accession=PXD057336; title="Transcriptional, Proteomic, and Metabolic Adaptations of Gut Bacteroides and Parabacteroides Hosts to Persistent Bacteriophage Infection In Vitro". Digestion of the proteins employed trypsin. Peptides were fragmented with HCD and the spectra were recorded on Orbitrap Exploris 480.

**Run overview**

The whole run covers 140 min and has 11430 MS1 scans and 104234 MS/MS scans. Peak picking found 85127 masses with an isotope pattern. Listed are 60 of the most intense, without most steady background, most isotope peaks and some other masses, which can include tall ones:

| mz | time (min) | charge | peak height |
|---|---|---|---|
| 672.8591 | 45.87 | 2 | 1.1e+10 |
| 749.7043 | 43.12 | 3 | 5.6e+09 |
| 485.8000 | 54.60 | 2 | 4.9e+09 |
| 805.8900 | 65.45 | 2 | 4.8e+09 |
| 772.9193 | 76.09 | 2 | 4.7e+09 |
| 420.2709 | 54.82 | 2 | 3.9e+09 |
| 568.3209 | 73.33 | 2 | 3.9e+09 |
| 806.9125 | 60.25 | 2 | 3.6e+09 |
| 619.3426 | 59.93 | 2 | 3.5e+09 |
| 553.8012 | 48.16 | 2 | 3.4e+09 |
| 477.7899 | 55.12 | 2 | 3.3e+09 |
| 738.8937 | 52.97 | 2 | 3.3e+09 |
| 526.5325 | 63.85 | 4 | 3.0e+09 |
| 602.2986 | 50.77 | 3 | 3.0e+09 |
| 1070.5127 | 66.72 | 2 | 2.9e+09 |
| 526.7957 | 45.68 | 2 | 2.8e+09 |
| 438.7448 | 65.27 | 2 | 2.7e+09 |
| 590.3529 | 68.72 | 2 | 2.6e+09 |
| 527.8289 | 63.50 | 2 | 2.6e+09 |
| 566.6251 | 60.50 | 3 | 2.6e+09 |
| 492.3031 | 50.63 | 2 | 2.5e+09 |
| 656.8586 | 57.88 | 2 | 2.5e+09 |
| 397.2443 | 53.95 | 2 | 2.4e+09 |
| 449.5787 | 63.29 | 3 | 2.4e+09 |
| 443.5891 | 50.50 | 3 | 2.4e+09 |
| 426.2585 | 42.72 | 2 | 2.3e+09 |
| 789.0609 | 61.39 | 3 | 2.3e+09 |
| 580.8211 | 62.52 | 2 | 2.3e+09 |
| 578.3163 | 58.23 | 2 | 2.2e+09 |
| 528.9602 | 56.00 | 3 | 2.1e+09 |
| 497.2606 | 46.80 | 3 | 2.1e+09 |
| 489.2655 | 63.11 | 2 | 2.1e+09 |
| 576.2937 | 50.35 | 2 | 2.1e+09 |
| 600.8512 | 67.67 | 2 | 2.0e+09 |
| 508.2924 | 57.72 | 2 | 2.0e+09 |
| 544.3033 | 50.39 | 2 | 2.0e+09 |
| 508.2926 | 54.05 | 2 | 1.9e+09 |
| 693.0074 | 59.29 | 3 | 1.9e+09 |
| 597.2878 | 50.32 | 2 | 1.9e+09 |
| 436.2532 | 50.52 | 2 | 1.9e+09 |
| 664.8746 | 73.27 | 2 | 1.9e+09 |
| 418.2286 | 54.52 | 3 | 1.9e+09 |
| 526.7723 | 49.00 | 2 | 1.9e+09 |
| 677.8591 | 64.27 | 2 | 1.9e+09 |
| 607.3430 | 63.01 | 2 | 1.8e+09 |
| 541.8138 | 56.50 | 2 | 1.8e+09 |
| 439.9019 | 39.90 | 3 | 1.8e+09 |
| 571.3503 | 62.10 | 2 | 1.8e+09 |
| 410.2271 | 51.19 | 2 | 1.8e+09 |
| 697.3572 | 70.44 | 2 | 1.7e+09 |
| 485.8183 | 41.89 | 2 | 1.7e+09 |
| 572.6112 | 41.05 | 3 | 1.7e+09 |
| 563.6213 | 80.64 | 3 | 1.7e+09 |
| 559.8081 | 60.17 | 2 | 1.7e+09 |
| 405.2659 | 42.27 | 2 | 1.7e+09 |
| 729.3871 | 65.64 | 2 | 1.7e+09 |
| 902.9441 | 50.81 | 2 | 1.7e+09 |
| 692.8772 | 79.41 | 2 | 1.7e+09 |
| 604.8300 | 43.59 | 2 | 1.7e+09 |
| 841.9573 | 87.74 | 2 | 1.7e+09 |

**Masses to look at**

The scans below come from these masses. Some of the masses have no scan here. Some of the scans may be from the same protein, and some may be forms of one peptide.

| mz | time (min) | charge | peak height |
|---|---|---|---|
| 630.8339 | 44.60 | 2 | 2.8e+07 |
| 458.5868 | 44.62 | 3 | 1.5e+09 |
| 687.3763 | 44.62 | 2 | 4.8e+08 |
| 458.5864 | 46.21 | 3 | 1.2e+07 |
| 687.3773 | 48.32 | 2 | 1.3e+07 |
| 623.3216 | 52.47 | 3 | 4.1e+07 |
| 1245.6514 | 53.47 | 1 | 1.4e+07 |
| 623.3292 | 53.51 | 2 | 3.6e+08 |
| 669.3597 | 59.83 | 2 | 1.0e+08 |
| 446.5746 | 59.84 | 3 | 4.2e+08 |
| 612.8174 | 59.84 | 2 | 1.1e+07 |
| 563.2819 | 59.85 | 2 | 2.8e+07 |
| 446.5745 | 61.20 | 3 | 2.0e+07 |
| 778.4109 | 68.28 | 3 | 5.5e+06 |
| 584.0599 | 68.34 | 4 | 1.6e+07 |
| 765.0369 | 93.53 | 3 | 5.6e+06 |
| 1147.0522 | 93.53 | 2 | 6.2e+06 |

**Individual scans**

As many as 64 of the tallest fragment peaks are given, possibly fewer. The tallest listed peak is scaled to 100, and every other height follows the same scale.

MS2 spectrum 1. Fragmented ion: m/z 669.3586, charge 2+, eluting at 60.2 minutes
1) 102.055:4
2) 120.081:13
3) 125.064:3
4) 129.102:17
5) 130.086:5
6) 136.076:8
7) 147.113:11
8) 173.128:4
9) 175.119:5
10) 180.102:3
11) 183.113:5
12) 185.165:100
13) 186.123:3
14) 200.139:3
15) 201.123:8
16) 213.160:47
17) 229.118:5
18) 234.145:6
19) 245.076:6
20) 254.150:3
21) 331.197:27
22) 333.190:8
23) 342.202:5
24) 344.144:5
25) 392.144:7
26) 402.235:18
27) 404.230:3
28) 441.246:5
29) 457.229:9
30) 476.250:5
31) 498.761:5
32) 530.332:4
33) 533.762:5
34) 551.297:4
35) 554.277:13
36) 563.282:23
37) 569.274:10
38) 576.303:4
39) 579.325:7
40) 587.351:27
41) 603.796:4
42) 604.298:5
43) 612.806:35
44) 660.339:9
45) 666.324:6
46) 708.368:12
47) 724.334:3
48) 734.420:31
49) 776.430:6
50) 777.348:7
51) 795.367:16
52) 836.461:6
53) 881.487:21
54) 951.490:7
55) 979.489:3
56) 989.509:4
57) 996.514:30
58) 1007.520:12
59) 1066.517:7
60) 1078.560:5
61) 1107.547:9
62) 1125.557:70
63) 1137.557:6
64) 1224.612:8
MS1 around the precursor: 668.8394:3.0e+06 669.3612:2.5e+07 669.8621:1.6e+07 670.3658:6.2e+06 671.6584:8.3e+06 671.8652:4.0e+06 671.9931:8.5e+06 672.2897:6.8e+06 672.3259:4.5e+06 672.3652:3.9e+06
Annotation: 147.11 [y1 +K]; 234.15 [y2 +S]; 331.20 [y3 +P]; 402.24 [y4 +A]; 530.33 [y5 +K]; 587.35 [y6 +G]; 734.42 [y7 +F]; 881.49 [y8 +F]; 441.25 [y8 2+]; 996.51 [y9 +D]; 498.76 [y9 2+]; 1125.56 [y10 +E]; 563.28 [y10 2+]; 213.16 [b2 +LV]; 342.20 [b3 +E]; 457.23 [b4 +D]; 604.30 [b5 +F]; 1007.52 [b9]; 129.10 [y1-H2O]; 130.09 [y1-NH3]; 979.49 [y9-NH3]; 1107.55 [y10-H2O]; 554.28 [y10-H2O 2+]; 989.51 [b9-H2O]; 185.17 [a2]; 576.30 [a5]; 186.12 [internal-GK]; 200.14 [internal-KA]; 201.12 [internal-VE-CO]; 229.12 [internal-VE]; 245.08 [internal-ED]; 333.19 [internal-FGK]; 344.14 [internal-VED]; 392.14 [internal-EDF]; 404.23 [internal-FGKA]; 102.06 [E immonium]; 120.08 [F immonium]
Proposed peptide: LVEDFFGKAPSK, probability 99%
From: Chaperone protein DnaK (dnaK, A0A6N2W131, Bacteroides intestinalis)

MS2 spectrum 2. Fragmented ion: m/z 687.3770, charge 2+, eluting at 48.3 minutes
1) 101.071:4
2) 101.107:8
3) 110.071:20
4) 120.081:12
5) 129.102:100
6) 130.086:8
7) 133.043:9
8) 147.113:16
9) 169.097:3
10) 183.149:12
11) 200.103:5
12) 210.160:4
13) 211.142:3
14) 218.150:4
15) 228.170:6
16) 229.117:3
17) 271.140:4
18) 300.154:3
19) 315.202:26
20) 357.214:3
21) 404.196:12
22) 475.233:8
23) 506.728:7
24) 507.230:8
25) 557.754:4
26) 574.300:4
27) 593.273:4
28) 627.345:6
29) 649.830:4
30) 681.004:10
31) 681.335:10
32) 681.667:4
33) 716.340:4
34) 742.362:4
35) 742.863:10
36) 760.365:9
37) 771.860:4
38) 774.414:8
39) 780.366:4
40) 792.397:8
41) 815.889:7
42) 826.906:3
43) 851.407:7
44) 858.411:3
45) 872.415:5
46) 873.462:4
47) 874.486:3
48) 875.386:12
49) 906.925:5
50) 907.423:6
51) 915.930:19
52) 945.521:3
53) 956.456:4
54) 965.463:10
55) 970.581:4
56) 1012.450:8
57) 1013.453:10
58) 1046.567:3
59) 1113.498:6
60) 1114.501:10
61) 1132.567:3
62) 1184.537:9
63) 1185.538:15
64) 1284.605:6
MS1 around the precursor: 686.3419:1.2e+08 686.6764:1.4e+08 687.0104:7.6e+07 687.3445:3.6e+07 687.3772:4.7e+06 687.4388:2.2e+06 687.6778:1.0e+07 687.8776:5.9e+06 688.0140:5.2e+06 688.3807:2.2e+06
Annotation: 147.11 [y1 +K]; 404.20 [y3 +PC[Carbamidomethyl]]; 1132.57 [y10]; 129.10 [y1-H2O]; 130.09 [y1-NH3]; 101.11 [a1]; 133.04 [C(cam) immonium]
Proposed peptide: KLIDANTTIPC[Carbamidomethyl]K, probability 40%
From: Chaperone protein DnaK (dnaK, A0A6N2W131, Bacteroides intestinalis), if the peptide is right

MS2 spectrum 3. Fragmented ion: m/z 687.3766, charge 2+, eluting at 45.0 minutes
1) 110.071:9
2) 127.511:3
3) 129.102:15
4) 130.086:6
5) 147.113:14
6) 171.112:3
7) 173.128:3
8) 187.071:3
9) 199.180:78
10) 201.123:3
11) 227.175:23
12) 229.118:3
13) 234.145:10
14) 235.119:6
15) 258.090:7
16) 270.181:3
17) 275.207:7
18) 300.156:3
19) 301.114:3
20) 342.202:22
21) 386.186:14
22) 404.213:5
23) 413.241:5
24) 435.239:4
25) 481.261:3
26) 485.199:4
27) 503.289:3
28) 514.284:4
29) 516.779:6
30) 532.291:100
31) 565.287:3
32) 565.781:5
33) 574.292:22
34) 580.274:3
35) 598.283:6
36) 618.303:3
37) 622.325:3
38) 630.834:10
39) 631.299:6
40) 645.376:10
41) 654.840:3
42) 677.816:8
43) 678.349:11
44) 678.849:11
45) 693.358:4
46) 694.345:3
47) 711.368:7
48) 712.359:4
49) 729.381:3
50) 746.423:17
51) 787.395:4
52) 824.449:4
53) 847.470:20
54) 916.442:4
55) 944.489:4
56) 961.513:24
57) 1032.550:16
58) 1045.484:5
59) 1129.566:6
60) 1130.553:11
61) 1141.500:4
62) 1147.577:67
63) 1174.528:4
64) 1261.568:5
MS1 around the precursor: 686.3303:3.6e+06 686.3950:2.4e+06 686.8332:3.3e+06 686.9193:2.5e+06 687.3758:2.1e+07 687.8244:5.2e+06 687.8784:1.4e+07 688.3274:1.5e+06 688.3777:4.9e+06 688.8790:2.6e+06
Annotation: 147.11 [y1 +K]; 275.21 [y2 +K]; 435.24 [y3 +C[Carbamidomethyl]]; 532.29 [y4 +P]; 645.38 [y5 +I]; 746.42 [y6 +T]; 847.47 [y7 +T]; 961.51 [y8 +N]; 481.26 [y8 2+]; 1032.55 [y9 +A]; 516.78 [y9 2+]; 1147.58 [y10 +D]; 574.29 [y10 2+]; 630.83 [y11 2+ +I]; 227.18 [b2 +LI]; 342.20 [b3 +D]; 413.24 [b4 +A]; 729.38 [b7 +NTT]; 129.10 [y1-H2O]; 130.09 [y1-NH3]; 514.28 [y4-H2O]; 944.49 [y8-NH3]; 1129.57 [y10-H2O]; 1130.55 [y10-NH3]; 565.29 [y10-H2O 2+]; 565.78 [y10-NH3 2+]; 622.33 [y11-NH3 2+]; 711.37 [b7-H2O]; 824.45 [b8-H2O]; 199.18 [a2]; 187.07 [internal-DA]; 229.12 [internal-ID]; 258.09 [internal-PC[Carbamidomethyl]]; 300.16 [internal-IDA]; 301.11 [internal-DAN]; 386.19 [internal-PC[Carbamidomethyl]K]
Proposed peptide: LIDANTTIPC[Carbamidomethyl]KK, probability 99%
From: Chaperone protein DnaK (dnaK, A0A6N2W131, Bacteroides intestinalis)
Apparently also in the isolation window: LSEEEFYKDSK (2+), giving 201.12 [b2]; 234.15 [y2]; 787.40 [y6]; 916.44 [y7]; 1045.48 [y8]; 1141.50 [b9]; 1174.53 [y9]

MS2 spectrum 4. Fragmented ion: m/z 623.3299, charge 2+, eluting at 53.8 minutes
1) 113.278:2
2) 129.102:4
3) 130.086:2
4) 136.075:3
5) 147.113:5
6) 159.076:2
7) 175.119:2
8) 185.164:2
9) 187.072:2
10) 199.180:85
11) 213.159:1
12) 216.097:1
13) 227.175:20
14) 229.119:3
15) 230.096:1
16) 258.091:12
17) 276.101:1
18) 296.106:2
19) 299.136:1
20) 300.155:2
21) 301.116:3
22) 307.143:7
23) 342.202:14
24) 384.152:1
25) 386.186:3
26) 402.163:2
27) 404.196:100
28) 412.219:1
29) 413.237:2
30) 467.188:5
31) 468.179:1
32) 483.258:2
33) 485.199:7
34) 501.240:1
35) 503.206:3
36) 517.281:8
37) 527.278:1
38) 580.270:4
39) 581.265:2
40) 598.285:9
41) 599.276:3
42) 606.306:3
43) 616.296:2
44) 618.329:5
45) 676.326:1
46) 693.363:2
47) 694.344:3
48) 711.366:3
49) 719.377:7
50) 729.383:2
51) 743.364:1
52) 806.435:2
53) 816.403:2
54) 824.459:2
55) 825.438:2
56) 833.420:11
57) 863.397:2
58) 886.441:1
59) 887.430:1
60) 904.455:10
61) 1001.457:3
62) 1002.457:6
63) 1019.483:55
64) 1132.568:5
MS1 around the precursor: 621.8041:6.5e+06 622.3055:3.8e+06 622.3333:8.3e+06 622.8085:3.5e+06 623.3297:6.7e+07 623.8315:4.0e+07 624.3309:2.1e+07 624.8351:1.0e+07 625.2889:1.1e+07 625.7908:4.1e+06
Compared with scan 3, this peptide measures about 128.09 Da lighter. Shared peaks include that scan's b2, b3, b4, b7 and y1. Moved by the same mass: that scan's y3 to 307.14 (y2 here), y4 to 404.20 (y3 here), y5 to 517.28 (y4 here), y6 to 618.33 (y5 here), y7 to 719.38 (y6 here).
Annotation: 147.11 [y1 +K]; 307.14 [y2 +C[Carbamidomethyl]]; 404.20 [y3 +P]; 517.28 [y4 +I]; 618.33 [y5 +T]; 719.38 [y6 +T]; 833.42 [y7 +N]; 904.46 [y8 +A]; 1019.48 [y9 +D]; 1132.57 [y10 +I]; 227.18 [b2 +LI]; 342.20 [b3 +D]; 413.24 [b4 +A]; 527.28 [b5 +N]; 729.38 [b7 +TT]; 129.10 [y1-H2O]; 130.09 [y1-NH3]; 386.19 [y3-H2O]; 886.44 [y8-H2O]; 887.43 [y8-NH3]; 1002.46 [y9-NH3]; 501.24 [y9-H2O 2+]; 711.37 [b7-H2O]; 824.46 [b8-H2O]; 825.44 [b8-NH3]; 199.18 [a2]; 159.08 [internal-DA-CO]; 187.07 [internal-DA]; 216.10 [internal-NT]; 229.12 [internal-ID]; 230.10 [internal-PC[Carbamidomethyl]-CO]; 258.09 [internal-PC[Carbamidomethyl]]; 300.16 [internal-IDA]; 301.12 [internal-DAN]; 402.16 [internal-DANT]
Proposed peptide: LIDANTTIPC[Carbamidomethyl]K, probability 99%
From: Chaperone protein DnaK (dnaK, A0A6N2W131, Bacteroides intestinalis)

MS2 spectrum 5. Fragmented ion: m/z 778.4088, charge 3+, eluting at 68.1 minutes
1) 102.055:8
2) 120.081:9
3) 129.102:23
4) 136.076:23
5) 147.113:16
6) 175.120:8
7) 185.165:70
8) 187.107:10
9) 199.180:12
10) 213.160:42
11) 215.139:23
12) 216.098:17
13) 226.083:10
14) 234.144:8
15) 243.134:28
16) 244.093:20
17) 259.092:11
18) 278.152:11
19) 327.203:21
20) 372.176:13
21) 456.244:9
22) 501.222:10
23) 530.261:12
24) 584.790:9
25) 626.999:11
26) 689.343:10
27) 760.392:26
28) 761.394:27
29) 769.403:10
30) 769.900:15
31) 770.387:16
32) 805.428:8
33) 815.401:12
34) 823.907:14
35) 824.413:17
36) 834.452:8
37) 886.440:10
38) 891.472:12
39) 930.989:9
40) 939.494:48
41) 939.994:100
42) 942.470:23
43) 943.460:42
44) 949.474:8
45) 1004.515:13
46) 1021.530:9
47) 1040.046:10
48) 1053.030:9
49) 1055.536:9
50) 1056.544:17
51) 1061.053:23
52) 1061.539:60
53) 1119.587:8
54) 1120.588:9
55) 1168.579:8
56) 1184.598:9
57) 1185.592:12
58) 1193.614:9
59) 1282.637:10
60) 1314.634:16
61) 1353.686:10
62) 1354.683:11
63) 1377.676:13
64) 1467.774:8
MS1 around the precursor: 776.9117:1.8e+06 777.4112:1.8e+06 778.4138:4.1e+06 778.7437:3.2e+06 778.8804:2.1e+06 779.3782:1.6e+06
Annotation: 147.11 [y1 +K]; 278.15 [y2 +M]; 834.45 [y7]; 949.47 [y8 +D]; 1119.59 [y10 +GI]; 1282.64 [y11 +Y]; 1353.69 [y12 +A]; 769.40 [y14 2+ +AL]; 939.49 [y18 2+]; 1061.05 [y20 2+ +NE]; 213.16 [b2 +IV]; 327.20 [b3 +N]; 456.24 [b4 +E]; 129.10 [y1-H2O]; 760.39 [y14-H2O 2+]; 930.99 [y18-NH3 2+]; 805.43 [b16-H2O 2+]; 185.17 [a2]; 102.06 [E immonium]; 136.08 [Y immonium]; 769.90 [y14 2+ isotope]; 939.99 [y18 2+ isotope]; 1120.59 [y10 isotope]; 1354.68 [y12 isotope]
Proposed peptide: IVNEPTAAALAYGIDKANKDMK, probability 99%
From: Chaperone protein DnaK (dnaK, A0A6N2W131, Bacteroides intestinalis)

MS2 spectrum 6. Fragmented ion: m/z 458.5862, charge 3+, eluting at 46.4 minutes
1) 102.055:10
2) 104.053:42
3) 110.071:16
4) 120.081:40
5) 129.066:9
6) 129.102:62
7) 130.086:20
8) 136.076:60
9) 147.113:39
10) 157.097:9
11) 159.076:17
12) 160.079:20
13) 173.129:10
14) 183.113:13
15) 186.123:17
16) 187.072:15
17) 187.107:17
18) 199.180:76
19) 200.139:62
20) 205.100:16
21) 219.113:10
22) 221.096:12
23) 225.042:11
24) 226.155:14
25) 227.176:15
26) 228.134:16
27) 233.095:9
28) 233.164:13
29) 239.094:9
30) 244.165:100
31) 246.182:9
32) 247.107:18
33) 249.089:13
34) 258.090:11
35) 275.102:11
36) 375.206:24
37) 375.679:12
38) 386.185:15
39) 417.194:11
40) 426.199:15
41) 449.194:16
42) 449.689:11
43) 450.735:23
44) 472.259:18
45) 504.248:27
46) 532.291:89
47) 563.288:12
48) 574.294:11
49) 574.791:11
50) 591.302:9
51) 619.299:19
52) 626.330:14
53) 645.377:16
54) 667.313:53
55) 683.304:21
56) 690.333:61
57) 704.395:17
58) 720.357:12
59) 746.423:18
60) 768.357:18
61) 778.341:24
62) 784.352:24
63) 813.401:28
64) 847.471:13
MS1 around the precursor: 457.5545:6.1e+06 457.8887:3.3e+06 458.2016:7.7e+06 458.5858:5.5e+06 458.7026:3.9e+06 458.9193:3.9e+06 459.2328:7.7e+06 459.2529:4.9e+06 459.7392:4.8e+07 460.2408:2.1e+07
The same neutral mass as scan 3, in a different charge state. Shared peaks include scan 3's b2, y1, y4, y5, y6, y7 and y10 2+.
Annotation: 147.11 [y1 +K]; 532.29 [y4 +PC[Carbamidomethyl]K]; 645.38 [y5 +I]; 746.42 [y6 +T]; 847.47 [y7 +T]; 574.29 [y10 2+ +DAN]; 227.18 [b2 +LI]; 129.10 [y1-H2O]; 130.09 [y1-NH3]; 472.26 [y8-H2O 2+]; 199.18 [a2]; 386.19 [internal-PC[Carbamidomethyl]K]; 574.79 [y10 2+ isotope]
Proposed peptide: LIDANTTIPC[Carbamidomethyl]KK, probability 99%
From: Chaperone protein DnaK (dnaK, A0A6N2W131, Bacteroides intestinalis)
Apparently also in the isolation window: M[Oxidation]TYEMPK (2+), giving 244.17 [y2]; 249.09 [b2]; 375.21 [y3]; 504.25 [y4]; 667.31 [y5]; 768.36 [y6]

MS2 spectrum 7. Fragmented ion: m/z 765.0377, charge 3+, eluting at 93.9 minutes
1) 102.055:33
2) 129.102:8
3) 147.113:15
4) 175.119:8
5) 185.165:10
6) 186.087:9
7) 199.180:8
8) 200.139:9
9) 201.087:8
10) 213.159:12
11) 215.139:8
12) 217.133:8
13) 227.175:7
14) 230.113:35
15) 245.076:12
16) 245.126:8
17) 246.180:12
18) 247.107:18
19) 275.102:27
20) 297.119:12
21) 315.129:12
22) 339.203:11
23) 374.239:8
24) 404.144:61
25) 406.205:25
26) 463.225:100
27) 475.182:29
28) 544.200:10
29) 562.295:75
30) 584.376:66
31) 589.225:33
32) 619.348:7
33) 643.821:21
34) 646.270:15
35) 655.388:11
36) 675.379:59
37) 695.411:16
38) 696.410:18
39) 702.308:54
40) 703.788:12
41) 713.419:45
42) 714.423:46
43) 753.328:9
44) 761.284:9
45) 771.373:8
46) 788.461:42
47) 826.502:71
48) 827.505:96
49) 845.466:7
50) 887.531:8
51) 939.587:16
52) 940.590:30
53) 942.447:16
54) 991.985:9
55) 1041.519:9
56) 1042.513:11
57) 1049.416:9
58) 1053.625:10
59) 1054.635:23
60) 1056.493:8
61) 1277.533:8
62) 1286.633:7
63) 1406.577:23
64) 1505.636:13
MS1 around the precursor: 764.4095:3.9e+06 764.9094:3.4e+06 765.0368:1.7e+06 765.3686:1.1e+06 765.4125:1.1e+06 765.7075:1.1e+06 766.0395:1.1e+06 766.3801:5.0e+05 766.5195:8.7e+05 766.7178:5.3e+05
Annotation: 175.12 [y1 +R]; 406.21 [y4 +GSS]; 463.23 [y5 +G]; 562.30 [y6 +V]; 675.38 [y7 +L]; 788.46 [y8 +I]; 887.53 [y9 +V]; 1049.42 [b11]; 1277.53 [b13 +ID]; 1406.58 [b14 +E]; 1505.64 [b15 +V]; 245.13 [y2-NH3]; 404.14 [internal-SNSD]; 102.06 [E immonium]
Proposed peptide: AMSDAGLSNSDIDEVILVGGSSR, probability 90%
From: Chaperone protein DnaK (dnaK, A0A6N2W131, Bacteroides intestinalis)

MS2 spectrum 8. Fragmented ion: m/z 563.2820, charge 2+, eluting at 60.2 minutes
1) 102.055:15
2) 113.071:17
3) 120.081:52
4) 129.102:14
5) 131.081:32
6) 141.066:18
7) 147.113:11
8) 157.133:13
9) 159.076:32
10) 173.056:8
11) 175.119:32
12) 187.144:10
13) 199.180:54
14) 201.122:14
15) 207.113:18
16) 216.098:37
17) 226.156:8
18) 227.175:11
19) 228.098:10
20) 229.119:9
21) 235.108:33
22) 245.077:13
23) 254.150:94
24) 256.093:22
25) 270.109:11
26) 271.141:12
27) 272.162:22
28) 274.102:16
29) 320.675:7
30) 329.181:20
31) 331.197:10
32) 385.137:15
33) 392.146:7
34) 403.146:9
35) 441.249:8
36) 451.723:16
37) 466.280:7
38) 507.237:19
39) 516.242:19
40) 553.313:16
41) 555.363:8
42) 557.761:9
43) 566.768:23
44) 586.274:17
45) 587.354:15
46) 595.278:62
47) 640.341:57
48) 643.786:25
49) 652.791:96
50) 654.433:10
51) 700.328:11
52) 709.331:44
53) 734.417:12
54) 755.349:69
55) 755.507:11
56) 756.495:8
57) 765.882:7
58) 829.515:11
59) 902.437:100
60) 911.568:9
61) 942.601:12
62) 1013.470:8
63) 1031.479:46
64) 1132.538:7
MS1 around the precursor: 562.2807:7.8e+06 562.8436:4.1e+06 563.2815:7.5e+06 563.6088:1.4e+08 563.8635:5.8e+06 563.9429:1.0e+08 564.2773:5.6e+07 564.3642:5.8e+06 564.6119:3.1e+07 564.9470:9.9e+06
Relative to scan 1, this peptide measures about 212.15 Da lighter. The two peak together, so the shorter may have broken off the longer in the ion source. The peaks in common include scan 1's y1, y3, y6, y7 and y8 2+. Moved by the same mass: that scan's b4 to 245.08 (b2 here), b5 to 392.15 (b3 here).
Annotation: 147.11 [y1 +K]; 331.20 [y3 +PS]; 587.35 [y6 +GKA]; 734.42 [y7 +F]; 441.25 [y8 2+ +F]; 245.08 [b2 +ED]; 392.15 [b3 +F]; 129.10 [y1-H2O]; 102.06 [a1]; 120.08 [F immonium]
Proposed peptide: EDFFGKAPSK, probability 60%
From: Chaperone protein DnaK (dnaK, A0A6N2W131, Bacteroides intestinalis), if the peptide is right

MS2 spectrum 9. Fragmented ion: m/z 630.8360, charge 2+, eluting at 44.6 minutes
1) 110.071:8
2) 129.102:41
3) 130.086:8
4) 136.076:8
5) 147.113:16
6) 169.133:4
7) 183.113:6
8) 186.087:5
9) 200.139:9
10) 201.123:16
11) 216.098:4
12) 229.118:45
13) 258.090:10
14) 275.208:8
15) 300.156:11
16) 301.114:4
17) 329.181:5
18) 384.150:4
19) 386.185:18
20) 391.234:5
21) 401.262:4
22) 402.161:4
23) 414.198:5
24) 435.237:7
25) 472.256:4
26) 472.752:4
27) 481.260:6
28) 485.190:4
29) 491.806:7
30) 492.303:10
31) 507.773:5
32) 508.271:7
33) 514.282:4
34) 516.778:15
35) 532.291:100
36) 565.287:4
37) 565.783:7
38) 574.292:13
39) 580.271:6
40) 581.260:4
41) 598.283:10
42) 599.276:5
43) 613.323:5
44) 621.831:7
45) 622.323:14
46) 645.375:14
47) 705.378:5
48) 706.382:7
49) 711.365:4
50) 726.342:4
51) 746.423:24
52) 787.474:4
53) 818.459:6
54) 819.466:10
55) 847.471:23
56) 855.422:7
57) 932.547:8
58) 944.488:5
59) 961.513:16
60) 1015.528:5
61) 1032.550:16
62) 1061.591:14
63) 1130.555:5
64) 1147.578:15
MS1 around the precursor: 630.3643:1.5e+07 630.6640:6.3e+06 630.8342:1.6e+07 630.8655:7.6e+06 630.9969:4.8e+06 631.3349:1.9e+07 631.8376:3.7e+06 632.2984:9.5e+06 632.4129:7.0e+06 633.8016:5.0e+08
Relative to scan 6, the neutral mass is about 113.08 Da lighter. Recurring here: that scan's y1, y4, y5, y6, y7 and y10 2+.
Annotation: 147.11 [y1 +K]; 275.21 [y2 +K]; 435.24 [y3 +C[Carbamidomethyl]]; 532.29 [y4 +P]; 645.38 [y5 +I]; 746.42 [y6 +T]; 847.47 [y7 +T]; 961.51 [y8 +N]; 481.26 [y8 2+]; 1032.55 [y9 +A]; 516.78 [y9 2+]; 1147.58 [y10 +D]; 574.29 [y10 2+]; 229.12 [b2 +ID]; 300.16 [b3 +A]; 414.20 [b4 +N]; 129.10 [y1-H2O]; 130.09 [y1-NH3]; 514.28 [y4-H2O]; 944.49 [y8-NH3]; 472.26 [y8-H2O 2+]; 472.75 [y8-NH3 2+]; 1015.53 [y9-NH3]; 507.77 [y9-H2O 2+]; 508.27 [y9-NH3 2+]; 1130.56 [y10-NH3]; 565.29 [y10-H2O 2+]; 565.78 [y10-NH3 2+]; 598.28 [b6-H2O]; 711.37 [b7-H2O]; 201.12 [a2]; 621.83 [prec-H2O 2+]; 622.32 [prec-NH3 2+]; 186.09 [internal-AN]; 216.10 [internal-NT]; 258.09 [internal-PC[Carbamidomethyl]]; 301.11 [internal-DAN]; 386.19 [internal-PC[Carbamidomethyl]K]; 402.16 [internal-DANT]
Proposed peptide: IDANTTIPC[Carbamidomethyl]KK, probability 99%
From: Chaperone protein DnaK (dnaK, A0A6N2W131, Bacteroides intestinalis)

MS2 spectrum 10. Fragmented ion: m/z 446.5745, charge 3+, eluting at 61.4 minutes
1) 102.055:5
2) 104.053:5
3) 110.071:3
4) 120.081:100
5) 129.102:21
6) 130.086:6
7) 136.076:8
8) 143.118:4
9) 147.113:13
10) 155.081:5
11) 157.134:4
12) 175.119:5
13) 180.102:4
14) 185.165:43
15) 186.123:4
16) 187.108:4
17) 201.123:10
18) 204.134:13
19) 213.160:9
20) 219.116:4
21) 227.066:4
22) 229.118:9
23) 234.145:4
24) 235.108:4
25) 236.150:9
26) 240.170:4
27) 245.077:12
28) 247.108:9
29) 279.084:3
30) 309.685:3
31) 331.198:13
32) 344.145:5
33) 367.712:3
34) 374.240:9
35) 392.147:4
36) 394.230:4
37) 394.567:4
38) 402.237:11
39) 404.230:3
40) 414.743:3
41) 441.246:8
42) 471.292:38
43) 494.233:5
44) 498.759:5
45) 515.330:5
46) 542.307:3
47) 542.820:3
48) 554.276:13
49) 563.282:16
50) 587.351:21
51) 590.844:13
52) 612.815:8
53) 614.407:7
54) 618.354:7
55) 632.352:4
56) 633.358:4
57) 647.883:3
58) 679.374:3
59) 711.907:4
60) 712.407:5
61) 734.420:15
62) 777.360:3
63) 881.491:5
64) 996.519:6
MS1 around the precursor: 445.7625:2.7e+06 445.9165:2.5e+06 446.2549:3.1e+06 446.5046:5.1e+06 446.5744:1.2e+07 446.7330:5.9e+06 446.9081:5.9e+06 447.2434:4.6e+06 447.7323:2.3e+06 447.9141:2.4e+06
Same neutral mass as scan 1, in a different charge state. Recurring here: scan 1's y4, y6, y7, y8, y8 2+, y9, y9 2+ and y10 2+.
Annotation: 147.11 [y1 +K]; 234.15 [y2 +S]; 331.20 [y3 +P]; 402.24 [y4 +A]; 587.35 [y6 +GK]; 734.42 [y7 +F]; 367.71 [y7 2+]; 881.49 [y8 +F]; 441.25 [y8 2+]; 996.52 [y9 +D]; 498.76 [y9 2+]; 563.28 [y10 2+ +E]; 612.82 [y11 2+ +V]; 213.16 [b2 +LV]; 129.10 [y1-H2O]; 130.09 [y1-NH3]; 554.28 [y10-H2O 2+]; 185.17 [a2]; 186.12 [internal-GK]; 201.12 [internal-VE-CO]; 227.07 [internal-ED-H2O]; 229.12 [internal-VE]; 245.08 [internal-ED]; 344.15 [internal-VED]; 392.15 [internal-EDF]; 404.23 [internal-FGKA]; 102.06 [E immonium]; 120.08 [F immonium]
Proposed peptide: LVEDFFGKAPSK, probability 99%
From: Chaperone protein DnaK (dnaK, A0A6N2W131, Bacteroides intestinalis)

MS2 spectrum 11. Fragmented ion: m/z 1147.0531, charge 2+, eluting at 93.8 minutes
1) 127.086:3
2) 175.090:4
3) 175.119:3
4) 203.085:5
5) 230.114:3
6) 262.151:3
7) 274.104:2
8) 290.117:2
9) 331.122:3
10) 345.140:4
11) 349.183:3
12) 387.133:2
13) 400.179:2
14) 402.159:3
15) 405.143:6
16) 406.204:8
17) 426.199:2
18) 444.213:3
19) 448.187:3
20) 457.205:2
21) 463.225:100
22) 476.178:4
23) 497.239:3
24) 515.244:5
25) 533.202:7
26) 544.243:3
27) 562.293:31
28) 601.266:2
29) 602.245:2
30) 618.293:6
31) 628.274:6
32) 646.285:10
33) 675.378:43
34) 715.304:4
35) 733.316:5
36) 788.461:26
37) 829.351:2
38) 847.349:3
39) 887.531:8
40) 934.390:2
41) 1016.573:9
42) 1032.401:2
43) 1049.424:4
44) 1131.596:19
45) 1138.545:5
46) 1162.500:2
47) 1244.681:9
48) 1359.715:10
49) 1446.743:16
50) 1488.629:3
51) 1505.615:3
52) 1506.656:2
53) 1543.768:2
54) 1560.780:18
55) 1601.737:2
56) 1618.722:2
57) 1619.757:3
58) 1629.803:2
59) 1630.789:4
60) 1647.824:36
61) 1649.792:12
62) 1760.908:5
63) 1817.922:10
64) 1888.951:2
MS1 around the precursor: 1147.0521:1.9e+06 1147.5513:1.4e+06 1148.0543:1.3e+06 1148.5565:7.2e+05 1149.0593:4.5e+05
The same neutral mass as scan 7, at another charge and at about the same time. Recurring here: scan 7's b11, y1, y4, y5, y6, y7, y8 and y9.
Annotation: 175.12 [y1 +R]; 262.15 [y2 +S]; 349.18 [y3 +S]; 406.20 [y4 +G]; 463.23 [y5 +G]; 562.29 [y6 +V]; 675.38 [y7 +L]; 788.46 [y8 +I]; 887.53 [y9 +V]; 1016.57 [y10 +E]; 1131.60 [y11 +D]; 1244.68 [y12 +I]; 1359.72 [y13 +D]; 1446.74 [y14 +S]; 1560.78 [y15 +N]; 1647.82 [y16 +S]; 1760.91 [y17 +L]; 1817.92 [y18 +G]; 1888.95 [y19 +A]; 203.09 [b2 +AM]; 290.12 [b3 +S]; 405.14 [b4 +D]; 476.18 [b5 +A]; 533.20 [b6 +G]; 646.29 [b7 +L]; 733.32 [b8 +S]; 934.39 [b10 +NS]; 1049.42 [b11 +D]; 1162.50 [b12 +I]; 1618.72 [b16]; 1543.77 [y15-NH3]; 1629.80 [y16-H2O]; 1630.79 [y16-NH3]; 387.13 [b4-H2O]; 628.27 [b7-H2O]; 715.30 [b8-H2O]; 829.35 [b9-H2O]; 1032.40 [b11-NH3]; 175.09 [a2]; 448.19 [a5]; 618.29 [a7]; 1138.55 [prec-NH3 2+]; 274.10 [internal-SDA]; 331.12 [internal-SDAG]
Proposed peptide: AMSDAGLSNSDIDEVILVGGSSR, probability 99%
From: Chaperone protein DnaK (dnaK, A0A6N2W131, Bacteroides intestinalis)

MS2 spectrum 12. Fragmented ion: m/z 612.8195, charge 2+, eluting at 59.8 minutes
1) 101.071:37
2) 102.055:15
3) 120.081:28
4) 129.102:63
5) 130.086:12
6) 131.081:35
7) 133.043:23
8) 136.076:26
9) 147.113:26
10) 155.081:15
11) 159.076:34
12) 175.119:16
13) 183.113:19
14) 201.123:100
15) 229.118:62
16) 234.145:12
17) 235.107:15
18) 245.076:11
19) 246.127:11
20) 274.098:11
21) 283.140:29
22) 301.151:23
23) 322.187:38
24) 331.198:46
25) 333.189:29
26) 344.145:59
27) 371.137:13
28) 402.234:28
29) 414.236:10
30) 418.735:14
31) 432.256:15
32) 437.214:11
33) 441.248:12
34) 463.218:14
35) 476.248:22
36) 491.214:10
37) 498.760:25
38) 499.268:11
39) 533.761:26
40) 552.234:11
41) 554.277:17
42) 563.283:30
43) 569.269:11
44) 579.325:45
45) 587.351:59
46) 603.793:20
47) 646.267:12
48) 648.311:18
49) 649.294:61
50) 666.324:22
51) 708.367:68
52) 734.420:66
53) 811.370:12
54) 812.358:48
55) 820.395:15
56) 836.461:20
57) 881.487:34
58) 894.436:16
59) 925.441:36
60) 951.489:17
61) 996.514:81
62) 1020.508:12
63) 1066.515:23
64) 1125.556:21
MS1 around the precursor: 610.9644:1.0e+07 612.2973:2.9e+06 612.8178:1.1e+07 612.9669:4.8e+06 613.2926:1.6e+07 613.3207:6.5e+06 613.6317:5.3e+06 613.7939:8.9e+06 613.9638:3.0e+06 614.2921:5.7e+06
Relative to scan 10, this peptide measures about 113.08 Da lighter. The peaks in common include scan 10's y4, y6, y7, y8, y8 2+, y9, y9 2+ and y10 2+.
Annotation: 147.11 [y1 +K]; 234.15 [y2 +S]; 331.20 [y3 +P]; 402.23 [y4 +A]; 587.35 [y6 +GK]; 734.42 [y7 +F]; 881.49 [y8 +F]; 441.25 [y8 2+]; 996.51 [y9 +D]; 498.76 [y9 2+]; 1125.56 [y10 +E]; 563.28 [y10 2+]; 229.12 [b2 +VE]; 344.15 [b3 +D]; 491.21 [b4 +F]; 894.44 [b8]; 129.10 [y1-H2O]; 130.09 [y1-NH3]; 554.28 [y10-H2O 2+]; 201.12 [a2]; 463.22 [a4]; 245.08 [internal-ED]; 102.06 [E immonium]; 120.08 [F immonium]
Proposed peptide: VEDFFGKAPSK, probability 99%
From: Chaperone protein DnaK (dnaK, A0A6N2W131, Bacteroides intestinalis)

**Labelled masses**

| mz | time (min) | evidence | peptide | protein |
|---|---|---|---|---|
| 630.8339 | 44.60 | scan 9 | IDANTTIPC[Carbamidomethyl]KK | dnaK |
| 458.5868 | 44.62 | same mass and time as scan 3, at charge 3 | LIDANTTIPC[Carbamidomethyl]KK | dnaK |
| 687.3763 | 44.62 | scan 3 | LIDANTTIPC[Carbamidomethyl]KK | dnaK |
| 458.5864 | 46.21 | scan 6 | LIDANTTIPC[Carbamidomethyl]KK | dnaK |
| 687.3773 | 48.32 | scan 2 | KLIDANTTIPC[Carbamidomethyl]K (only a guess) | dnaK, if the peptide is right |
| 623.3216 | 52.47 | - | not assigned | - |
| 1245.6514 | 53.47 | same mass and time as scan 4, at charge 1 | LIDANTTIPC[Carbamidomethyl]K | dnaK |
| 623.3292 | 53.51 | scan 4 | LIDANTTIPC[Carbamidomethyl]K | dnaK |
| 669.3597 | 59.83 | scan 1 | LVEDFFGKAPSK | dnaK |
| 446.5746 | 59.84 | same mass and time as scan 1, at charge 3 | LVEDFFGKAPSK | dnaK |
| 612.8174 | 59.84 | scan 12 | VEDFFGKAPSK | dnaK |
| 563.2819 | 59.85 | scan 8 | EDFFGKAPSK (uncertain) | dnaK, if the peptide is right |
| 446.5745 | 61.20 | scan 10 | LVEDFFGKAPSK | dnaK |
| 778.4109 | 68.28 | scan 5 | IVNEPTAAALAYGIDKANKDMK | dnaK |
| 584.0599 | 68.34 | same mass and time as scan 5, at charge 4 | IVNEPTAAALAYGIDKANKDMK | dnaK |
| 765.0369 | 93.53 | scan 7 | AMSDAGLSNSDIDEVILVGGSSR | dnaK |
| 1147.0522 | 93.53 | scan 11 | AMSDAGLSNSDIDEVILVGGSSR | dnaK |

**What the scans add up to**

- Scans 1, 3, 4, 5, 6, 7, 9, 10, 11 and 12: 7 peptides of Chaperone protein DnaK (dnaK, A0A6N2W131, Bacteroides intestinalis). These scans cover residues 166-187, 317-339, 346-357 and 405-416 of its 639 residues. Scans 2 and 8 may belong here too.